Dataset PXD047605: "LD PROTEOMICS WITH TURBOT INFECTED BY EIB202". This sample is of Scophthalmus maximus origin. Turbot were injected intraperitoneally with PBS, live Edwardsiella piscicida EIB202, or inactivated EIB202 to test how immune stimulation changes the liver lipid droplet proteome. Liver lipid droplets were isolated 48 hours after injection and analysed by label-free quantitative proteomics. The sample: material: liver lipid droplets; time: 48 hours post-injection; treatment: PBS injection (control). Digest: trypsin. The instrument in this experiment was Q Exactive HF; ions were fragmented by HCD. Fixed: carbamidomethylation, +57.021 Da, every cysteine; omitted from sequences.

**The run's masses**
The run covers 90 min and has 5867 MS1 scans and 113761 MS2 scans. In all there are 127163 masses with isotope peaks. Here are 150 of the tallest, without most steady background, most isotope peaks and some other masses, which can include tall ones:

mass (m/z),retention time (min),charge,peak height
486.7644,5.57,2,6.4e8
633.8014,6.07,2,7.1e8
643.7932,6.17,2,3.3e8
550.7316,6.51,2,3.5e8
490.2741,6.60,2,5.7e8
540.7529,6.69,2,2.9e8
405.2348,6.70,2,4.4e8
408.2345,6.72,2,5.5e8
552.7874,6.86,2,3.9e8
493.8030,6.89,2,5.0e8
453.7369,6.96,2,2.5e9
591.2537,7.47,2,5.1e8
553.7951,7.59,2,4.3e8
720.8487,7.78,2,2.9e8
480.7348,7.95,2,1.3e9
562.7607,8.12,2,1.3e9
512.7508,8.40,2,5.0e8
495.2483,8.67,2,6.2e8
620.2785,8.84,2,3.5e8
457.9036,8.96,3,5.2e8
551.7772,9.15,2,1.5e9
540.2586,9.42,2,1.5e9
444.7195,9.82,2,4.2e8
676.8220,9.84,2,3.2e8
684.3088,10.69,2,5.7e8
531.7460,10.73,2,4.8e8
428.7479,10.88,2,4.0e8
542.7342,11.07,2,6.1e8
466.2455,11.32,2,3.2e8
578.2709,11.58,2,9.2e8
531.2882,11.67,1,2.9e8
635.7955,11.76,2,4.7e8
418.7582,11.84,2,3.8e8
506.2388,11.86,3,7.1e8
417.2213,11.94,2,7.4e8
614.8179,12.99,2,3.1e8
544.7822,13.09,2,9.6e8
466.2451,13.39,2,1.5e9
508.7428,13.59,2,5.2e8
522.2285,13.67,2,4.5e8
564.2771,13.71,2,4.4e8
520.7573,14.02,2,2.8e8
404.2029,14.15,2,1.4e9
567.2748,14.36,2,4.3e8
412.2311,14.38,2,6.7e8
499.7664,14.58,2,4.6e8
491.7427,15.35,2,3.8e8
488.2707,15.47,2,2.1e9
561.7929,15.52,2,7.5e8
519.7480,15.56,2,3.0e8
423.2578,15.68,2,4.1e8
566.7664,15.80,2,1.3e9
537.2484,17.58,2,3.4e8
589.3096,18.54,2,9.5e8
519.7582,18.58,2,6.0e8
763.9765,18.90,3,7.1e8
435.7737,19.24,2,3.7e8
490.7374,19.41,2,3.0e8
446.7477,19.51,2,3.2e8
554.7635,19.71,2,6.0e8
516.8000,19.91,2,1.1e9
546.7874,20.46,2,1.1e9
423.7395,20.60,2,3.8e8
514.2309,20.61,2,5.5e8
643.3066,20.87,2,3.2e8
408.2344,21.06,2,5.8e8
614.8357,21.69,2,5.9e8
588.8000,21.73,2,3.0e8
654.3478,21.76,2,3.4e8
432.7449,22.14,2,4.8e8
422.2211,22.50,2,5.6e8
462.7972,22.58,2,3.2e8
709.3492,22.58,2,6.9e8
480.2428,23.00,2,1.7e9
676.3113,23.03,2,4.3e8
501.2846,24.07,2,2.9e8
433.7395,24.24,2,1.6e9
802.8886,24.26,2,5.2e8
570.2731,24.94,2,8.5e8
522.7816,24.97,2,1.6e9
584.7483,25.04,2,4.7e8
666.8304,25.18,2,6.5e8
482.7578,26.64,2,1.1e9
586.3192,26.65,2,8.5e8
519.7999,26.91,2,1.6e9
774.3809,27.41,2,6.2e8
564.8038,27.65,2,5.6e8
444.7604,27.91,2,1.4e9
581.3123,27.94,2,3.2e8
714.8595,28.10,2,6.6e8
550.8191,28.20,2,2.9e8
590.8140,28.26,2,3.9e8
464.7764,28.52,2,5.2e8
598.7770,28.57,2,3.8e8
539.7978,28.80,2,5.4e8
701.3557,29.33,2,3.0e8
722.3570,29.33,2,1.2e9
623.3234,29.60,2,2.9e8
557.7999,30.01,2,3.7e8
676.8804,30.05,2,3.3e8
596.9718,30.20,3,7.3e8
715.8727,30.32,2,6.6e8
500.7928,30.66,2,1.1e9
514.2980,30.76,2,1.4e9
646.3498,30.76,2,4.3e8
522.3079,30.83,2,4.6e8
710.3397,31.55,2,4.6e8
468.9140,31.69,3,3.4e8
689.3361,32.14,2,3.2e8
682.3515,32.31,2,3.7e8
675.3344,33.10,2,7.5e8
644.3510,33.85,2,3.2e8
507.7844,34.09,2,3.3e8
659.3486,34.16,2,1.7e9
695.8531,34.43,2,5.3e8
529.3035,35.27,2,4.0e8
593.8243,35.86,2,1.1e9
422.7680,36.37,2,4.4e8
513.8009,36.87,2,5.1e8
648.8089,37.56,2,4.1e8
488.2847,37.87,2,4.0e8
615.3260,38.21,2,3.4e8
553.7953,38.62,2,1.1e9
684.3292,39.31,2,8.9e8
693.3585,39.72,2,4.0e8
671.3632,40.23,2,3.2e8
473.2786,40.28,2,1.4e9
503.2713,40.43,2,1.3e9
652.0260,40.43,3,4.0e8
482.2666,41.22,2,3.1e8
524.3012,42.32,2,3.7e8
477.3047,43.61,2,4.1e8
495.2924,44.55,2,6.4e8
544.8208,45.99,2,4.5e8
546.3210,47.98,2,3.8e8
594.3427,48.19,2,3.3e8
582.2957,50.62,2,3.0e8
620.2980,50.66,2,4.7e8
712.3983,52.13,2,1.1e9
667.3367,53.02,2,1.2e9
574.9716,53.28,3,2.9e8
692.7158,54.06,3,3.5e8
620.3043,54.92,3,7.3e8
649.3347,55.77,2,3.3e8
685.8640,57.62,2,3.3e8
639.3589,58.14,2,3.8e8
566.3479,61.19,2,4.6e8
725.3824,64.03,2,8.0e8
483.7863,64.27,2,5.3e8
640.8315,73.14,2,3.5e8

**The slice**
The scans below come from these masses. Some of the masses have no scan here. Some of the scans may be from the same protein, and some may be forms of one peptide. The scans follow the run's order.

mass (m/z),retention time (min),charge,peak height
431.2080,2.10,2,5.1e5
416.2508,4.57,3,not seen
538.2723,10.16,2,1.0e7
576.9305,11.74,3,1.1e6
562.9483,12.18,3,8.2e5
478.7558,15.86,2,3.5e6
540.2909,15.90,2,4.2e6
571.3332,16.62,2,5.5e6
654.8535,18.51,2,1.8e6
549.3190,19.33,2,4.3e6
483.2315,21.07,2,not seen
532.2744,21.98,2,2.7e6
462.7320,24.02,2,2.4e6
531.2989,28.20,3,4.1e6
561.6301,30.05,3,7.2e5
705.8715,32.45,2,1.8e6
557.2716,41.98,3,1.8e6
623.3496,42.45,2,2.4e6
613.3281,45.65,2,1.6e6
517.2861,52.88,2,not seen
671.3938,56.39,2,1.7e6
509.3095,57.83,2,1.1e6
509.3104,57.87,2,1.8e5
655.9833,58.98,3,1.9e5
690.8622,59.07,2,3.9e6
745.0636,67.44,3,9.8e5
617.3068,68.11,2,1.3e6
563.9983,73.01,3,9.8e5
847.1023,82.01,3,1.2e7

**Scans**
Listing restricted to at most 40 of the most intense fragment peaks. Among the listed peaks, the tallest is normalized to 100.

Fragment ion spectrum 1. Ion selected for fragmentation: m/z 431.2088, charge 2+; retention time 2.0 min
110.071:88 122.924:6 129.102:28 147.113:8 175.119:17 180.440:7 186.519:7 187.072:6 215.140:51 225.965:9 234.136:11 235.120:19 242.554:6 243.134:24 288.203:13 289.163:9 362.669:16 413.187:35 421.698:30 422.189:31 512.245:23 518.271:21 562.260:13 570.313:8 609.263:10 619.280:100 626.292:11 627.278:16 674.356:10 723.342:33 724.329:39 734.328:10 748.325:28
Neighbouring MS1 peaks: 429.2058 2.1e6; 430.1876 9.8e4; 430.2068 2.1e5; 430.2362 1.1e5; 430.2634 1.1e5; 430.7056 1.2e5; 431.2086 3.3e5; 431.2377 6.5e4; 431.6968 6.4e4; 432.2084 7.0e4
Fragment annotation: no assignments
Sequence: no confident match

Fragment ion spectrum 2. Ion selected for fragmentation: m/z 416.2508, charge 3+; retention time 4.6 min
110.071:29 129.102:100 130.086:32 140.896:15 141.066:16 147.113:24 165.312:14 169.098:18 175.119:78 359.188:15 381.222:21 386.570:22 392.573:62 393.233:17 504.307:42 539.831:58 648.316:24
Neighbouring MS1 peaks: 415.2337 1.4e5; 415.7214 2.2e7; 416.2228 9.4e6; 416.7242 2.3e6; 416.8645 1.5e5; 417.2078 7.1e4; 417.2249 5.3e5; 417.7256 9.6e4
Fragment annotation: no assignments
Sequence: no reliable match

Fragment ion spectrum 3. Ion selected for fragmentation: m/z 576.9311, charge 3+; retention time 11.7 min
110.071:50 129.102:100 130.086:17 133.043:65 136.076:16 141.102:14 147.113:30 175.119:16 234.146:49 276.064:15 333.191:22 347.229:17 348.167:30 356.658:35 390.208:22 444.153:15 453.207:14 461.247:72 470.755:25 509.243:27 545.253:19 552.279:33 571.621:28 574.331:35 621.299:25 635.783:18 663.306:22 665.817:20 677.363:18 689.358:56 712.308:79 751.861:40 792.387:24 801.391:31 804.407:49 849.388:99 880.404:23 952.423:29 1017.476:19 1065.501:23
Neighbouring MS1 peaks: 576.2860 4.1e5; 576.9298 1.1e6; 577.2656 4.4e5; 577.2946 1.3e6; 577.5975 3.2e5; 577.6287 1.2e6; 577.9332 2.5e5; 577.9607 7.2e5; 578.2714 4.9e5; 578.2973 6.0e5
Fragment annotation:
  849.388 y7
  712.308 b6
  461.247 y4
  133.043 imm C(cam)
  689.358 y6
  110.071 imm H
  574.331 y5
  356.658 b6(2+)
  552.279 b5
  509.243 y9(2+)
  880.404 b8
  390.208 y3
  1017.476 y9
  175.119 y1
  276.064 int. CD
  444.153 int. PACD
  453.207 b4
Sequence: VHSEVCPACDIASQR
Estimated probability: 99%
Probable second peptide in the scan: KVTAHQLCDCGIISK (3+), giving y1 147.113, y2 234.146, y3 347.229, y6 677.363, y7 792.387, y8 952.423, y9 1065.501

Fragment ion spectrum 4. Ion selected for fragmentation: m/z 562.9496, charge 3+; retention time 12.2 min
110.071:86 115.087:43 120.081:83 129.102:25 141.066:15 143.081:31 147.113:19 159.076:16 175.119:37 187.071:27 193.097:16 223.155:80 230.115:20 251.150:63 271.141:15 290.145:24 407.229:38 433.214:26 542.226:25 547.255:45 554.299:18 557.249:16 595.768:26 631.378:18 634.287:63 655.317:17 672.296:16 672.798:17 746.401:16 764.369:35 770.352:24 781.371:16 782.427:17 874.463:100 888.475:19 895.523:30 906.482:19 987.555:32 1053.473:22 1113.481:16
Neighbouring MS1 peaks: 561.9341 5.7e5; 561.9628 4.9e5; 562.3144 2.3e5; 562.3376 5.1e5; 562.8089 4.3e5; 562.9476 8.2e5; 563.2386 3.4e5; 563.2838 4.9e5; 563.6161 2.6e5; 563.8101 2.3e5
Fragment annotation:
  110.071 imm H
  120.081 imm F
  223.155 int. LH-CO
  634.287 y6
  251.150 int. LH
  547.255 y5
  115.087 a2
  175.119 y1
  764.369 y15-NH3(2+)
  143.081 b2
  433.214 y4
  595.768 y12(2+)
  1053.473 y11
  888.475 b10-H2O
  906.482 b10
  159.076 int. GT
  781.371 y7
  141.066 int. GT-H2O
  271.141 b3
Sequence: AAQILHGGGTFSNSGNR
Estimated probability: 99%

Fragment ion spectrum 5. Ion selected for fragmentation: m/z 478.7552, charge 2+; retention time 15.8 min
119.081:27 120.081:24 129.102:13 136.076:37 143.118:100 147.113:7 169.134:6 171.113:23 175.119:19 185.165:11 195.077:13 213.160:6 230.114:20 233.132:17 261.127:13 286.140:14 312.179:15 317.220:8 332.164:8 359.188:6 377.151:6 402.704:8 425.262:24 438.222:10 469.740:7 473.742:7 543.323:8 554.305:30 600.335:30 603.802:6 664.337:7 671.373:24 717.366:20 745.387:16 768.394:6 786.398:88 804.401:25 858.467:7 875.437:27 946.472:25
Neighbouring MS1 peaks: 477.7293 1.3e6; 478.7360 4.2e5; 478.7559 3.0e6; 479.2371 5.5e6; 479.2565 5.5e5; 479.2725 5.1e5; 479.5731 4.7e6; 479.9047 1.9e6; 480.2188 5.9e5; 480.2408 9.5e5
Fragment annotation:
  143.118 a2
  786.398 y8
  600.335 y6
  671.373 y7
  171.113 b2
  286.140 b3
  129.102 y1-H2O
  317.220 y3
  147.113 y1
  768.394 y8-H2O
Sequence: GIDAGPEGLK
Estimated probability: 99%
Probable second peptide in the scan: TQM(ox)LAASYELHR (3+), giving y1 175.119, b2 230.114, y2 312.179, b3 377.151, y3 425.262, y4 554.305, y5 717.366, y6 804.401, y7 875.437, y8 946.472

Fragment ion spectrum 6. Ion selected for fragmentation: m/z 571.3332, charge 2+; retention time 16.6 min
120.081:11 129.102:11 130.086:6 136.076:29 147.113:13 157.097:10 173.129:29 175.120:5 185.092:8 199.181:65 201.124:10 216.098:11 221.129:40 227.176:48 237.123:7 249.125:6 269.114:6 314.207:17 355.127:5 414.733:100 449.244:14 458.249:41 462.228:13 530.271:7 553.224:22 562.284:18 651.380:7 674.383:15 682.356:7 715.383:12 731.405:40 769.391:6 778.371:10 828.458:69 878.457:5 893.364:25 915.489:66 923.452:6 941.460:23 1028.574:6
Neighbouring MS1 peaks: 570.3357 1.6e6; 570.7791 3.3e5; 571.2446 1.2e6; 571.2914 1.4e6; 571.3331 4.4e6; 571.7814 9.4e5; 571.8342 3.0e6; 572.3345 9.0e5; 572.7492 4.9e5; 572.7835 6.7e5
Fragment annotation:
  414.733 y8(2+)
  828.458 y8
  915.489 y9
  199.181 a2
  227.176 b2
  458.249 y9(2+)
  731.405 y7
  173.129 int. LS-CO
  314.207 b3
  674.383 y6
  449.244 y9-H2O(2+)
  147.113 y1
  129.102 y1-H2O
  216.098 int. GGT
  201.124 int. LS
  157.097 int. SP-CO
  185.092 int. SP
  130.086 y1-NH3
  1028.574 y10
Sequence: LLSPGGTQQIK
Estimated probability: 99%

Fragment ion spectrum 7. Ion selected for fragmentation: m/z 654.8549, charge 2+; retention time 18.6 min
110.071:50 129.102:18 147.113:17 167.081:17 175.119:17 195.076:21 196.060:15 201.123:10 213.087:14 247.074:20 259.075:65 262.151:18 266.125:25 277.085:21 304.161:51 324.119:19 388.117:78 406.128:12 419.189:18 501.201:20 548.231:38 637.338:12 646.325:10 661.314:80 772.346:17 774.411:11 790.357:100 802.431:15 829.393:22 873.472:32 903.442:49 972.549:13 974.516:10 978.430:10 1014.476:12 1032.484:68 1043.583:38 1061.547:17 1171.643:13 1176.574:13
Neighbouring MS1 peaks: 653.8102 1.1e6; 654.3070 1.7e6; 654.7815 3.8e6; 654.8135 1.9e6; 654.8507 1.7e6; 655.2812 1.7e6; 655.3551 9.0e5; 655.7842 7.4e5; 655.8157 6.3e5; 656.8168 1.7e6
Fragment annotation:
  110.071 imm H
  1043.583 y10
  873.472 y8
  266.125 b2
  262.151 y2
  175.119 y1
  1171.643 y11
  972.549 y9
  774.411 y7
Sequence: HQAVVANVLDSR
Estimated probability: 99%
Probable second peptide in the scan: EM(ox)ELELEDER (2+), giving b2 277.085, y2 304.161, b3 406.128, y3 419.189, y4 548.231, y5 661.314, y6 790.357, y7 903.442, y8 1032.484

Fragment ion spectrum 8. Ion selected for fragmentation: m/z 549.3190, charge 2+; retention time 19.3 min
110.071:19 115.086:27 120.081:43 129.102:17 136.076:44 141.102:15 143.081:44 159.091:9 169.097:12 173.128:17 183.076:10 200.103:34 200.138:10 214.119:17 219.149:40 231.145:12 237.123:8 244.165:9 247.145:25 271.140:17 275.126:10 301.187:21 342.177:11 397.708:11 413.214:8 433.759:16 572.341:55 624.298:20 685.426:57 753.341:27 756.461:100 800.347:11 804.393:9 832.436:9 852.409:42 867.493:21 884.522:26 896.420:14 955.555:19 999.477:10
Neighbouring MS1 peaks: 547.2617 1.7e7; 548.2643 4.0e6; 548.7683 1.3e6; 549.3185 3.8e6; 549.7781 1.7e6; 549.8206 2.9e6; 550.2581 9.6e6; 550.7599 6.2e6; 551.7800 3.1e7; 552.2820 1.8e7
Fragment annotation:
  756.461 y8
  685.426 y7
  572.341 y6
  143.081 b2
  200.103 int. AQ
  115.086 a2
  884.522 y9
  301.187 y3
  867.493 y9-NH3
  955.555 y10
  214.119 b3
  271.140 int. AAQ
  129.102 y1-H2O
  433.759 y9-H2O(2+)
  342.177 b4
  244.165 y2
  413.214 b5
Sequence: AAAQALGTIGPK
Estimated probability: 99%
Probable second peptide in the scan: VFVEGYEAGK (2+), giving b2 247.145, y6 624.298, y7 753.341, y8 852.409, y9 999.477

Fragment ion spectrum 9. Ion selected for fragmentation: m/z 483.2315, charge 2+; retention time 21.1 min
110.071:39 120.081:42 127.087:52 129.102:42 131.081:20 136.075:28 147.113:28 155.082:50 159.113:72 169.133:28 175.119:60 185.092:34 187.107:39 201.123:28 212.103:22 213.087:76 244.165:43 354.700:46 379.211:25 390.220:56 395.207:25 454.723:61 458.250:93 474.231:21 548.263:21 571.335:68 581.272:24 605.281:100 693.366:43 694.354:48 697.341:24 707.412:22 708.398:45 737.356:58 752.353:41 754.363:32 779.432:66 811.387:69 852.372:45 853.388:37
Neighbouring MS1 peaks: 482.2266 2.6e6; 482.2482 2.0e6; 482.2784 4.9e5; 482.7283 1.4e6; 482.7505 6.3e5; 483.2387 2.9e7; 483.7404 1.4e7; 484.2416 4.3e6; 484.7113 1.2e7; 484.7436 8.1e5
Fragment annotation: no assignments
Sequence: no confident match

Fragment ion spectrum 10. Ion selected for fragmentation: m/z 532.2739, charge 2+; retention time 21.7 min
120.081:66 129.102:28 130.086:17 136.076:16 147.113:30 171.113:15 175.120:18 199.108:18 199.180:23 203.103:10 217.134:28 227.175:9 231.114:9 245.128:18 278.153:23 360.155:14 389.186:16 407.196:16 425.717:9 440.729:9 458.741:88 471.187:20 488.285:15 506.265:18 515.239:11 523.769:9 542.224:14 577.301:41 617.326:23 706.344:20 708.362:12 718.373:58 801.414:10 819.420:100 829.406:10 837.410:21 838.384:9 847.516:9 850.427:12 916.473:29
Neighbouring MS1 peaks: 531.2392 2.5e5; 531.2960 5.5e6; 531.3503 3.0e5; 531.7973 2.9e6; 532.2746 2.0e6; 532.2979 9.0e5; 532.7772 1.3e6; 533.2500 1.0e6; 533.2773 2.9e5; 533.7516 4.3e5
Fragment annotation:
  819.420 y7
  458.741 y8(2+)
  120.081 imm F
  718.373 y6
  916.473 y8
  217.134 a2
  617.326 y5
  245.128 b2
  199.108 int. PT
  175.120 y1
  488.285 y4
  171.113 int. PT-CO
  203.103 int. TT
  801.414 y7-H2O
Sequence: FPTTEEALR
Estimated probability: 99%

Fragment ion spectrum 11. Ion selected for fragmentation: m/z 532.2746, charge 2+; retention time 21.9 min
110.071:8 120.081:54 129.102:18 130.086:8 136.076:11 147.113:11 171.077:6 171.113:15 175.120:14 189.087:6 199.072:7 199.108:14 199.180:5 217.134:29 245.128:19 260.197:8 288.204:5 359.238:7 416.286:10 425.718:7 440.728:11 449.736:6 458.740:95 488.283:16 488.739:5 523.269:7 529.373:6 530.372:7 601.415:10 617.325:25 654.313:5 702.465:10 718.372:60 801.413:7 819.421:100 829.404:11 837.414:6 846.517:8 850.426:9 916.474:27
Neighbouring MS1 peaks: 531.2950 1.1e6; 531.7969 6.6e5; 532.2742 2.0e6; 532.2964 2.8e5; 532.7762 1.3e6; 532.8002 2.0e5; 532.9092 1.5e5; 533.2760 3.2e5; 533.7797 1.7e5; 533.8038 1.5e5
Same precursor as scan 10 and at about the same time. Shared peaks include scan 10's b2, y1, y4, y5, y6, y7, y8 and y8(2+).
Fragment annotation:
  819.421 y7
  458.740 y8(2+)
  718.372 y6
  120.081 imm F
  217.134 a2
  916.474 y8
  617.325 y5
  245.128 b2
  488.283 y4
  171.113 int. PT-CO
  175.120 y1
  199.108 int. PT
  801.413 y7-H2O
  523.269 precursor-H2O(2+)
  359.238 y3
  449.736 y8-H2O(2+)
  288.204 y2
Sequence: FPTTEEALR
Estimated probability: 99%

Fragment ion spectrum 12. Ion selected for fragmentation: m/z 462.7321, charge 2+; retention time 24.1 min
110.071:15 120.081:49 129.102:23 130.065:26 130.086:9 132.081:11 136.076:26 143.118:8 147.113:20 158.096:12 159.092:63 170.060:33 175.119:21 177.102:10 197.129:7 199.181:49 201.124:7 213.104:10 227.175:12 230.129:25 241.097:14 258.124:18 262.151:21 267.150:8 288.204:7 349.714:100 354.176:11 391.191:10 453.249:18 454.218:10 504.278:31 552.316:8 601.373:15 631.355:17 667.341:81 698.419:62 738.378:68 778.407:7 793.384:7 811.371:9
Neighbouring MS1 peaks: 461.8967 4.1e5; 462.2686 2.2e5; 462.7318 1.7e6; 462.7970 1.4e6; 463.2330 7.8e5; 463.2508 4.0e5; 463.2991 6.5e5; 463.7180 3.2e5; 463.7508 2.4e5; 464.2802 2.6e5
Fragment annotation:
  667.341 y5
  738.378 y6
  159.092 imm W
  504.278 y4
  136.076 imm Y
  230.129 a2
  262.151 y2
  175.119 y1
  258.124 b2
  454.218 precursor-NH3(2+)
  391.191 y3
Sequence: WAYLESR
Estimated probability: 99%

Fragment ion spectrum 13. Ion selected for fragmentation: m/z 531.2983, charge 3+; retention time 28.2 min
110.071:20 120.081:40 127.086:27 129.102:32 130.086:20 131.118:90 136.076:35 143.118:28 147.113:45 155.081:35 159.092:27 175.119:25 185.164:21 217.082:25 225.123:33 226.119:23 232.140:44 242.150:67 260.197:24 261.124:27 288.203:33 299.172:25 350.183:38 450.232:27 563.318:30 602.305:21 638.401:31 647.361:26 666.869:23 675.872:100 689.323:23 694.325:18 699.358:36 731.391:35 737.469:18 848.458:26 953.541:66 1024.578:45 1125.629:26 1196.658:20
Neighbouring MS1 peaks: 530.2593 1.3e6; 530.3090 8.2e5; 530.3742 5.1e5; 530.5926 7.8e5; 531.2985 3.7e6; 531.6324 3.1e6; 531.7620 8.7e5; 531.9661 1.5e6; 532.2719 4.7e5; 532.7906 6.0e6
Fragment annotation:
  675.872 y13(2+)
  242.150 b2
  953.541 y8
  1024.578 y9
  147.113 y1
  731.391 y14-NH3(2+)
  155.081 int. GP
  225.123 b2-NH3
  129.102 y1-H2O
  638.401 y5
  563.318 y10(2+)
  450.232 b5-NH3
  127.086 int. GP-CO
  1125.629 y10
  647.361 y12(2+)
  299.172 b3
  217.082 int. SE
  260.197 y2
  226.119 int. GPA
  666.869 y13-H2O(2+)
  1196.658 y11
  110.071 imm H
  130.086 y1-NH3
  737.469 y6
Sequence: LQGPATASEVHQILK
Estimated probability: 99%

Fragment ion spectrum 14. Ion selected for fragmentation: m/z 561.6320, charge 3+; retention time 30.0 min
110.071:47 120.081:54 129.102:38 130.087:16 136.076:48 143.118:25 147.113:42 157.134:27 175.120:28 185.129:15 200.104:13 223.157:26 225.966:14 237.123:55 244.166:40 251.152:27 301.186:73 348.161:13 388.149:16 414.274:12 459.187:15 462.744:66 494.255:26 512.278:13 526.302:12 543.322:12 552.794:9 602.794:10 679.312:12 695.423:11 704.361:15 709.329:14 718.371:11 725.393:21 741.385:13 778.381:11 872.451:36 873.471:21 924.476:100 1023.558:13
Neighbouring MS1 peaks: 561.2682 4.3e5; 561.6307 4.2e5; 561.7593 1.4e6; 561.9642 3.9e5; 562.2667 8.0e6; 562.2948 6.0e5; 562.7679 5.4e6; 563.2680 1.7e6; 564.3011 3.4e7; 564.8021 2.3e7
Fragment annotation:
  924.476 y8
  462.744 y8(2+)
  120.081 imm F
  110.071 imm H
  147.113 y1
  129.102 y1-H2O
  157.134 a2
  130.087 y1-NH3
  185.129 b2
  512.278 y9(2+)
  1023.558 y9
Sequence: LAQEFAVPSHVEEVK
Estimated probability: 85%
Alternative assignments: anything else 15%

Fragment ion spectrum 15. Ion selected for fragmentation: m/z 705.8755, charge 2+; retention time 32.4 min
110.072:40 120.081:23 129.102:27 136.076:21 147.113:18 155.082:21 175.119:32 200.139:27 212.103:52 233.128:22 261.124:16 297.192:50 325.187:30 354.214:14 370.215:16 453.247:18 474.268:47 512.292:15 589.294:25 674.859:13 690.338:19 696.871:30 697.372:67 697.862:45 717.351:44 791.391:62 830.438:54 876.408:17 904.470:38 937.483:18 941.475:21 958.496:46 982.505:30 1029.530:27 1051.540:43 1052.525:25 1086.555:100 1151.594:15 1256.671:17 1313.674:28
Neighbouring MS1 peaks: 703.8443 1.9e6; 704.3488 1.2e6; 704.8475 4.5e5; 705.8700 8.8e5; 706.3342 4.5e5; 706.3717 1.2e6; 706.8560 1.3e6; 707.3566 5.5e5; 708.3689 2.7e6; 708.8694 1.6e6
Fragment annotation:
  1086.555 y10
  830.438 y7
  212.103 b3
  297.192 a4
  474.268 y4
  958.496 y8
  717.351 y6
  175.119 y1
  696.871 precursor-H2O(2+)
  325.187 b4
  1313.674 y13
  1029.530 y9
  589.294 y5
  155.082 b2
  941.475 y8-NH3
  937.483 b10
  453.247 b6
  1256.671 y12
Sequence: PGGLGAQLQDGLER
Estimated probability: 90%

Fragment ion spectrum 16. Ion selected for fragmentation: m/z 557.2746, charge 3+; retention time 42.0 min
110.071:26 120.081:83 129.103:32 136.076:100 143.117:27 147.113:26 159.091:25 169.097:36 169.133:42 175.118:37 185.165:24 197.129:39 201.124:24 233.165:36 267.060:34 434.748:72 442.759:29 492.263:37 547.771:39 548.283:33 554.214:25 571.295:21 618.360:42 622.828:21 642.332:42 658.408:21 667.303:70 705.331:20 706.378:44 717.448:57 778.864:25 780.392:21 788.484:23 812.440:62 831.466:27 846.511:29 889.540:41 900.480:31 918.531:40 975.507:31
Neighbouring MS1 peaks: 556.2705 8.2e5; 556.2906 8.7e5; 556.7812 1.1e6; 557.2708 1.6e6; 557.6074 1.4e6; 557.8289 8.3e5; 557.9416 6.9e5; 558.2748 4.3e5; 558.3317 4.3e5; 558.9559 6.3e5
Fragment annotation:
  136.076 imm Y
  120.081 imm F
  812.440 y7
  642.332 y5
  233.165 a2
  129.103 y1-H2O
  975.507 y8
  110.071 imm H
  147.113 y1
  778.864 y13(2+)
  159.091 imm W
  571.295 y4
  705.331 y12(2+)
Sequence: IFM(ox)DTAYGLATHWK
Estimated probability: 99%
Probable second peptide in the scan: HTGEEIITAGSLTVIK (3+), giving b6 667.303, y7 717.448, b7 780.392, y8 788.484, y9 889.540

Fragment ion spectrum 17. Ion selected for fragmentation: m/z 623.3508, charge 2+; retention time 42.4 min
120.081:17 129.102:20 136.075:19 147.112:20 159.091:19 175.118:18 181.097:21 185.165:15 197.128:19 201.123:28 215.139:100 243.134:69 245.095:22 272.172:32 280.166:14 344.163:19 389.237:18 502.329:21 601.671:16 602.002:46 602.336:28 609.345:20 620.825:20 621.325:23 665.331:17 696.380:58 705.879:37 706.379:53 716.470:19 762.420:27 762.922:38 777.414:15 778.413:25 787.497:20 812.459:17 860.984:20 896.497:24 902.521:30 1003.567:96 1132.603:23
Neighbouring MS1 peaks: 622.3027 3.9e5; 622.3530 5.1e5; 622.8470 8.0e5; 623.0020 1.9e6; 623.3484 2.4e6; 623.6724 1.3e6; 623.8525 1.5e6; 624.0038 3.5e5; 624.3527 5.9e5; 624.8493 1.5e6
Fragment annotation:
  215.139 a2
  1003.567 y9
  243.134 b2
  902.521 y8
  1132.603 y10
  502.329 y4
  787.497 y7
  129.102 y1-H2O
  147.112 y1
  389.237 y3
Sequence: LETDATILLEK
Estimated probability: 99%

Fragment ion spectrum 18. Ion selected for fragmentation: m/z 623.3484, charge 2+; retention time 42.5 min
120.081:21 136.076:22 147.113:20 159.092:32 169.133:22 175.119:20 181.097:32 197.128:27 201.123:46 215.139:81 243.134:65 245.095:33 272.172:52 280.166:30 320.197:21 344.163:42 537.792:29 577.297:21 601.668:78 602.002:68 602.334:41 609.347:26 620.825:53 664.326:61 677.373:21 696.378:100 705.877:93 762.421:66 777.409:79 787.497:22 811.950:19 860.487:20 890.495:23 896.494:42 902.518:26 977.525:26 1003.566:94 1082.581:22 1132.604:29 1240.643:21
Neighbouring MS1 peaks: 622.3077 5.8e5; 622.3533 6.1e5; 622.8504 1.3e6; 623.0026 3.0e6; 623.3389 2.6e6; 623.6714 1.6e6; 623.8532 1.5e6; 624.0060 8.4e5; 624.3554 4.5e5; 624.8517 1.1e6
Same precursor as scan 17 and at about the same time. Recurring here: that scan's b2, y1, y7, y8, y9 and y10.
Fragment annotation:
  1003.566 y9
  215.139 a2
  243.134 b2
  1132.604 y10
  902.518 y8
  787.497 y7
  147.113 y1
Sequence: LETDATILLEK
Estimated probability: 90%
Probable second peptide in the scan: IGPSILSSDLSR (2+), giving y1 175.119, y5 577.297, y6 664.326, y7 777.409, y8 890.495, y9 977.525

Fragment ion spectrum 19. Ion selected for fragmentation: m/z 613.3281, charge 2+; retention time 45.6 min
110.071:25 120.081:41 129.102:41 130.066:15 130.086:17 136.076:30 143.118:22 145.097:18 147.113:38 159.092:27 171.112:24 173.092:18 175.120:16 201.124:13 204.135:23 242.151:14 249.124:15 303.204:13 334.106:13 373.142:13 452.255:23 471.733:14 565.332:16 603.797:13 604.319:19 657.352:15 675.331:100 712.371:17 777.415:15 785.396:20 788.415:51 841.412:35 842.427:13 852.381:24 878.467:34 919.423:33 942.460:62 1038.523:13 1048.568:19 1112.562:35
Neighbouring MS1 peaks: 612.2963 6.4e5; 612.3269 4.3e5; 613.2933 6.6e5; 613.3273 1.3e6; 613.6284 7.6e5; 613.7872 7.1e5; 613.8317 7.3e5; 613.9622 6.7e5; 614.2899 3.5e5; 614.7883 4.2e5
Fragment annotation:
  942.460 y8
  129.102 y1-H2O
  120.081 imm F
  147.113 y1
  841.412 y7
  1112.562 y10
  878.467 y8-CH4SO
  171.112 b2
  452.255 y4
  143.118 a2
  604.319 precursor-H2O(2+)
  1048.568 y10-CH4SO
  130.086 y1-NH3
  712.371 y6
  565.332 y5
  777.415 y7-CH4SO
  471.733 y8(2+)
  201.124 y2-NH3
  1038.523 y9-NH3
Sequence: LGLTEM(ox)ISFAK
Estimated probability: 99%

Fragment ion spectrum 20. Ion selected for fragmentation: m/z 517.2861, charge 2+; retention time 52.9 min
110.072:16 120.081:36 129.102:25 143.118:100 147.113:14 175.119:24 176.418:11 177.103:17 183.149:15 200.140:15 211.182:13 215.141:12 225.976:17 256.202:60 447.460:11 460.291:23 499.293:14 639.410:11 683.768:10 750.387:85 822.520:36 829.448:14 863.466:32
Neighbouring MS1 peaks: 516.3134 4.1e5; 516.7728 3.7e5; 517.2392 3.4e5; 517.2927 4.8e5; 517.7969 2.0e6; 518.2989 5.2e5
Fragment annotation: no assignments
Sequence: unknown

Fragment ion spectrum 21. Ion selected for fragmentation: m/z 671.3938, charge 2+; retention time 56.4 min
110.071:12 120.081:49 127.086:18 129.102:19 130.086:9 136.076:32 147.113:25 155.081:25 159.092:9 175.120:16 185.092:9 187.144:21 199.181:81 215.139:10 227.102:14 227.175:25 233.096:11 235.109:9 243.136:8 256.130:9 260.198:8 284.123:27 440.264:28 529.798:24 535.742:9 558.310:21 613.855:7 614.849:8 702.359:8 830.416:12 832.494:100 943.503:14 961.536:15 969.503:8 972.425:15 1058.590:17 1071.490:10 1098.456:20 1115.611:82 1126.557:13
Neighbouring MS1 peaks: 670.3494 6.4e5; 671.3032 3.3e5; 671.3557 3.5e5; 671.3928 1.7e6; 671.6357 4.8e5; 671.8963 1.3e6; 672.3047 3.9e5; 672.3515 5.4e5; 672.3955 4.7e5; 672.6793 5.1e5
Fragment annotation:
  832.494 y7
  1115.611 y10
  199.181 a2
  120.081 imm F
  284.123 int. GPE
  155.081 int. GP
  227.175 b2
  147.113 y1
  529.798 y9(2+)
  558.310 y10(2+)
  129.102 y1-H2O
  127.086 int. GP-CO
  1058.590 y9
  961.536 y8
  227.102 int. PE
  130.086 y1-NH3
  260.198 y2
  969.503 b9
  614.849 y11(2+)
Sequence: IIGPEPTNFLIK
Estimated probability: 99%

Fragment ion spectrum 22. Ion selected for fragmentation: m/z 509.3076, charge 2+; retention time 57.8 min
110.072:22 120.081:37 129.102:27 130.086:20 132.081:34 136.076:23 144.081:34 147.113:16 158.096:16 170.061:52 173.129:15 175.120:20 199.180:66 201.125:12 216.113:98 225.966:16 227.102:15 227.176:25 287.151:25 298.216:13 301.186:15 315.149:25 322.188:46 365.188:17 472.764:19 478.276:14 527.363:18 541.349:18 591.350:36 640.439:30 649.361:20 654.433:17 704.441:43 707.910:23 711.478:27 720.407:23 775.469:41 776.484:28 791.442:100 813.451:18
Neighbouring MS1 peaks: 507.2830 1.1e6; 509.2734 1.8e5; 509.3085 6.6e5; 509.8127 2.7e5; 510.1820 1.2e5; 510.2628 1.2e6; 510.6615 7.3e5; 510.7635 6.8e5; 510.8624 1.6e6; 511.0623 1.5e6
Fragment annotation:
  791.442 y7
  199.180 a2
  322.188 y2
  120.081 imm F
  227.176 b2
  720.407 y6
  175.120 y1
  649.361 y5
  298.216 b3
Sequence: LIAAVLDFR
Estimated probability: 98%

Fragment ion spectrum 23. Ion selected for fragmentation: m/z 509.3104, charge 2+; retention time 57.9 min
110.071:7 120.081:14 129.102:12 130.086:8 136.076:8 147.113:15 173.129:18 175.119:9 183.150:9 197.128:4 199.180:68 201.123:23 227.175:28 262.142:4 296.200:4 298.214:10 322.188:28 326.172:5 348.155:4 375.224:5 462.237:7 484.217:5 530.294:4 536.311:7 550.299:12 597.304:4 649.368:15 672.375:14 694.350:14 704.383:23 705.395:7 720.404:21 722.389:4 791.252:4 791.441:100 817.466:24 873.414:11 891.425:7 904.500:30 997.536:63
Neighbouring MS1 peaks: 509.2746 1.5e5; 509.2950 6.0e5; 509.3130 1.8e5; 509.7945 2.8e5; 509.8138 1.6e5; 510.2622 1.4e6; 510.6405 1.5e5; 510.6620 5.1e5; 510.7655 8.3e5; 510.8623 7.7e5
The same precursor as scan 22 and at about the same time. The peaks in common include scan 22's b2, b3, y1, y2, y5, y6 and y7.
Fragment annotation:
  791.441 y7
  199.180 a2
  322.188 y2
  227.175 b2
  720.404 y6
  649.368 y5
  120.081 imm F
  550.299 y4
  298.214 b3
  175.119 y1
Sequence: LIAAVLDFR
Estimated probability: 99%
Probable second peptide in the scan: LSLSELLDK (2+), giving y1 147.113, b2 201.123, y2 262.142, y3 375.224, y6 704.383, y7 817.466, y8 904.500

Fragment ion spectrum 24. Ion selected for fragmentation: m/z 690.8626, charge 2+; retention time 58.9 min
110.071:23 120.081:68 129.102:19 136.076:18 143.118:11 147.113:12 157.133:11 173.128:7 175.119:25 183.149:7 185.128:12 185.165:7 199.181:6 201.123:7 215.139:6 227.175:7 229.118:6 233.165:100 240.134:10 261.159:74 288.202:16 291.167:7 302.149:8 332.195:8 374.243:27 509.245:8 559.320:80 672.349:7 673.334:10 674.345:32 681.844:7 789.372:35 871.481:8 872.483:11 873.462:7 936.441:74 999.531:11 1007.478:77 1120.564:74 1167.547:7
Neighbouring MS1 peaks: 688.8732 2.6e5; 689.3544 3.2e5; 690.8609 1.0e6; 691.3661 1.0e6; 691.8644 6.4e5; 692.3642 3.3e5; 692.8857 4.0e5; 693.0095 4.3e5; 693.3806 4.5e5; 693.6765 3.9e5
Fragment annotation:
  233.165 a2
  559.320 y5
  1007.478 y9
  261.159 b2
  1120.564 y10
  936.441 y8
  120.081 imm F
  789.372 y7
  674.345 y6
  374.243 b3
  175.119 y1
  185.128 int. LA
  157.133 int. LA-CO
  332.195 int. LAF
  201.123 int. TV
  173.128 int. TV-CO
  227.175 int. IL
  199.181 int. IL-CO
Sequence: FILAFDDPTVSR
Estimated probability: 99%

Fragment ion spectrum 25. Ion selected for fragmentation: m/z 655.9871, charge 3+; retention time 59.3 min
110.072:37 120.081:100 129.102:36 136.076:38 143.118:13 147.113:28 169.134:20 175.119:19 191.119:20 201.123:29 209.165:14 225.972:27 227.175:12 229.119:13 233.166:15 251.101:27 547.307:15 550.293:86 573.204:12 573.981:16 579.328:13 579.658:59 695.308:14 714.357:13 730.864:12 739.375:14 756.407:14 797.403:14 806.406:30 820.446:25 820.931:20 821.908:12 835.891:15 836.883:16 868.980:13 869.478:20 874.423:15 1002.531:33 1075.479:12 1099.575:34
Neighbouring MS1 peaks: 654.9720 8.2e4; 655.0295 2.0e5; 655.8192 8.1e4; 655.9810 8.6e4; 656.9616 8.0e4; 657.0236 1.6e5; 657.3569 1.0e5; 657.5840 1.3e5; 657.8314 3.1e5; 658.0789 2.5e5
Fragment annotation: no assignments
Sequence: no peptide assigned

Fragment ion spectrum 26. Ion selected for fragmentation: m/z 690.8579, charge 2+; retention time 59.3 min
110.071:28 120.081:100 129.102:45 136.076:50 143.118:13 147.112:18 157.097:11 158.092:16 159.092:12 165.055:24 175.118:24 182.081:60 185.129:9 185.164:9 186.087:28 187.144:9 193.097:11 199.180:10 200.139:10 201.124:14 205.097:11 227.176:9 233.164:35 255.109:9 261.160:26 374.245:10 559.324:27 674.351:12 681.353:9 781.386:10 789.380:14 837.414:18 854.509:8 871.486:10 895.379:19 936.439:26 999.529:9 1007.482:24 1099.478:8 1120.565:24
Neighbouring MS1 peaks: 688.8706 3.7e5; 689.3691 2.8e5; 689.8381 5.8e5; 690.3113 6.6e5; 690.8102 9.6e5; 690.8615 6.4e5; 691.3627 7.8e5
The same precursor as scan 24 and at about the same time. Recurring here: that scan's b3, y1, y5, y6, y7, y8, y9 and y10.
Fragment annotation:
  120.081 imm F
  233.164 a2
  559.324 y5
  936.439 y8
  261.160 b2
  1120.565 y10
  1007.482 y9
  175.118 y1
  158.092 y1-NH3
  789.380 y7
  201.124 int. TV
  674.351 y6
  374.245 b3
  199.180 int. IL-CO
  185.129 int. LA
  227.176 int. IL
Sequence: FILAFDDPTVSR
Estimated probability: 90%

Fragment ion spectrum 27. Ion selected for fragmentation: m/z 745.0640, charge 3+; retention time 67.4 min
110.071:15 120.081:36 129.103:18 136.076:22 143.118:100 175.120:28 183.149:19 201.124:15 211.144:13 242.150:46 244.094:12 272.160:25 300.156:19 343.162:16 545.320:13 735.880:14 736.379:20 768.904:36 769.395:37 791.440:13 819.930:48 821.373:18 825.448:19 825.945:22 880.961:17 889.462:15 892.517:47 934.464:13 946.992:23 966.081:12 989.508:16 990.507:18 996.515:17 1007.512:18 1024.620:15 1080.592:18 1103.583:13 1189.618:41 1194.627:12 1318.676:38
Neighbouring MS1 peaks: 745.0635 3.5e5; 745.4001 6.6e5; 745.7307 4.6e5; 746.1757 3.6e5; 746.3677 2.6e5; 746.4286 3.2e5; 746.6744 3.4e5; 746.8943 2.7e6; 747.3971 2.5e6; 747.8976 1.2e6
Fragment annotation:
  892.517 y7
  242.150 b3
  768.904 y14(2+)
  175.120 y1
  946.992 y17(2+)
  825.945 y15(2+) 13C
  825.448 y15(2+)
  1080.592 y9
  996.515 y18(2+)
  880.961 y16-NH3(2+)
  343.162 int. VDQ
  889.462 y16(2+)
  110.071 imm H
  545.320 y4
  1194.627 y10
Sequence: GAIVDQLGGDLNSTPLHWAIR
Estimated probability: 99%

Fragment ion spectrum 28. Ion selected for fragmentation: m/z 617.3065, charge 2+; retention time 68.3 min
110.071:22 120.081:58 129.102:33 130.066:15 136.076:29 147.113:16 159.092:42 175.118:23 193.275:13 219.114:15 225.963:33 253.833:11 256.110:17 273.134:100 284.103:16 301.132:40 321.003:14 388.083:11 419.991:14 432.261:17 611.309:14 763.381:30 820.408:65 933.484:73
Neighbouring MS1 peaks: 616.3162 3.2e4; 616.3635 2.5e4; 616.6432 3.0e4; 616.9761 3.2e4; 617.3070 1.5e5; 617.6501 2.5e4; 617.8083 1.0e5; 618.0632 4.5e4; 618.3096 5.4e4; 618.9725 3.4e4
Fragment annotation:
  273.134 a2
  933.484 y7
  820.408 y6
  159.092 imm W
  301.132 b2
  129.102 y1-H2O
  432.261 y3
  147.113 y1
  284.103 b2-NH3
Sequence: NWISDWWVK
Estimated probability: 85%
Alternative assignments: anything else 15%

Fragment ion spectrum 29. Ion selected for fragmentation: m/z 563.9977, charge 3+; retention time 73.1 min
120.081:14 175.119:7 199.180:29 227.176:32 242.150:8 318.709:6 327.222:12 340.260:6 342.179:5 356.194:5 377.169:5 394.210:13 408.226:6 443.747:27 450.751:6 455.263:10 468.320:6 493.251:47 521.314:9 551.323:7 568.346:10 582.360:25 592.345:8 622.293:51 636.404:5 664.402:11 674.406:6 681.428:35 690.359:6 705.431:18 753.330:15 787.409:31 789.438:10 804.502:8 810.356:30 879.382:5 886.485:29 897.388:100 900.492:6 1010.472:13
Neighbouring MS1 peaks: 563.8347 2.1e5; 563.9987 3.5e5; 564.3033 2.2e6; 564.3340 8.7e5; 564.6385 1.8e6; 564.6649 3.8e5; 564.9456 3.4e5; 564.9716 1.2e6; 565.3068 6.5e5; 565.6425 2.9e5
Fragment annotation:
  886.485 y8
  443.747 y8(2+)
  705.431 b7
  789.438 y7
  521.314 b5
  804.502 b8
  674.406 y6
Sequence: LPPNVLAVPDLVESVK
Estimated probability: 90%
Probable second peptide in the scan: ILLQNVISGMEGNFR (3+), giving y1 175.119, b2 227.176, b3 340.260, b4 468.320, y4 493.251, b5 582.360, y5 622.293, b6 681.428, y7 810.356, y8 897.388, y9 1010.472

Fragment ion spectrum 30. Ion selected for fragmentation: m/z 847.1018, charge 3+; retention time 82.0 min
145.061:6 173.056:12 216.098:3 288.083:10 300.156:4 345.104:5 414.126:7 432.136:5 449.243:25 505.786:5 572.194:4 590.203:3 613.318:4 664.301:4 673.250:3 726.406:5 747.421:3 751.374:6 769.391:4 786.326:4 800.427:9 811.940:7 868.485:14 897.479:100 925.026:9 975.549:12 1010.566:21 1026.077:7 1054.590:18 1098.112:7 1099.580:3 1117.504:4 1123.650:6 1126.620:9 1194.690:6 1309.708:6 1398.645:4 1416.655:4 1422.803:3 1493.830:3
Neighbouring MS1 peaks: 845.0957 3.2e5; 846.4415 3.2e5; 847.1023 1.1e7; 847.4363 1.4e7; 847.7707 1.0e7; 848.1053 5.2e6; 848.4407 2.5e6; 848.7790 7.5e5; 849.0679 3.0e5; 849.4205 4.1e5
Fragment annotation: no assignments
Sequence: not identified

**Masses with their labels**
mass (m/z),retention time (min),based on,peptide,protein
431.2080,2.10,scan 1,no label,-
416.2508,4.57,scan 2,no label,-
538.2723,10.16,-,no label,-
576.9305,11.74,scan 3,VHSEVCPACDIASQR,Putative phostensin (A0A2U9CZ36)
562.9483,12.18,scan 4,AAQILHGGGTFSNSGNR,Putative phostensin (A0A2U9CZ36)
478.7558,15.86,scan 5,GIDAGPEGLK,Glycerol-3-phosphate dehydrogenase [NAD(+)] (A0A6A4SHD1)
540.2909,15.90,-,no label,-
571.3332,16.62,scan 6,LLSPGGTQQIK,gja13.1
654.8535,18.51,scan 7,HQAVVANVLDSR,Phosphopantothenate--cysteine ligase (A0A6A4SL06)
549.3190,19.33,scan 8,AAAQALGTIGPK,Phosphopantothenate--cysteine ligase (A0A6A4SL06)
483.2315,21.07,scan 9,no label,-
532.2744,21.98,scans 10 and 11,FPTTEEALR,gja13.1
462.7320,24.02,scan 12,WAYLESR,Putative phostensin (A0A2U9CZ36)
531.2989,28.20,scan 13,LQGPATASEVHQILK,Glycerol-3-phosphate dehydrogenase [NAD(+)] (A0A6A4SHD1)
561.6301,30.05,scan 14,LAQEFAVPSHVEEVK,Phosphopantothenate--cysteine ligase (A0A6A4SL06)
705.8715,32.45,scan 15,PGGLGAQLQDGLER,Putative phostensin (A0A2U9CZ36)
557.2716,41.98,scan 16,IFM(ox)DTAYGLATHWK,Putative phostensin (A0A2U9CZ36)
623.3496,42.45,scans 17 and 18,LETDATILLEK,Phosphopantothenate--cysteine ligase (A0A6A4SL06)
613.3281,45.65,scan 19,LGLTEM(ox)ISFAK,Glycerol-3-phosphate dehydrogenase [NAD(+)] (A0A6A4SHD1)
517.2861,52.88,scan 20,no label,-
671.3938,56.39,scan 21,IIGPEPTNFLIK,ZDHHC13
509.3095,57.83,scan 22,LIAAVLDFR,Putative phostensin (A0A2U9CZ36)
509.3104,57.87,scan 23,LIAAVLDFR,Putative phostensin (A0A2U9CZ36)
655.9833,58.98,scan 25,no label,-
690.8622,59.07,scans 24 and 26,FILAFDDPTVSR,Putative phostensin (A0A2U9CZ36)
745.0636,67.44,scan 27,GAIVDQLGGDLNSTPLHWAIR,ZDHHC13
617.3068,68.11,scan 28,NWISDWWVK,Putative phostensin (A0A2U9CZ36)
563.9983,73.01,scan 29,LPPNVLAVPDLVESVK,Glycerol-3-phosphate dehydrogenase [NAD(+)] (A0A6A4SHD1)
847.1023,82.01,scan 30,no label,-

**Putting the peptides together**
- Scans 3, 4, 12, 15, 16, 22, 23, 24, 26 and 28: 8 peptides of Putative phostensin (SMAX5B_015566, A0A2U9CZ36). These scans cover residues 1329-1342, 1349-1364, 1395-1403, 1558-1574, 1697-1711, 1731-1742 and 1790-1803 of its 1875 residues.
- Scans 5, 13, 19 and 29: 4 peptides of Glycerol-3-phosphate dehydrogenase [NAD(+)] (F2P81_012324, A0A6A4SHD1). These scans cover residues 71-86, 123-132, 232-242 and 300-314 of its 431 residues.
- Scans 6, 10 and 11: 2 peptides of Gap junction protein (gja13.1, A0A2U9CUK9). These scans cover residues 110-120 and 247-255 of its 285 residues.
- Scans 7, 8, 14, 17 and 18: 4 peptides of Phosphopantothenate--cysteine ligase (F2P81_012551, A0A6A4SL06). These scans cover residues 66-80, 223-234, 294-304 and 314-325 of its 374 residues.
- Scans 21 and 27: 2 peptides of Palmitoyltransferase (ZDHHC13, A0A8D3BUU2). These scans cover residues 146-166 and 234-245 of its 663 residues.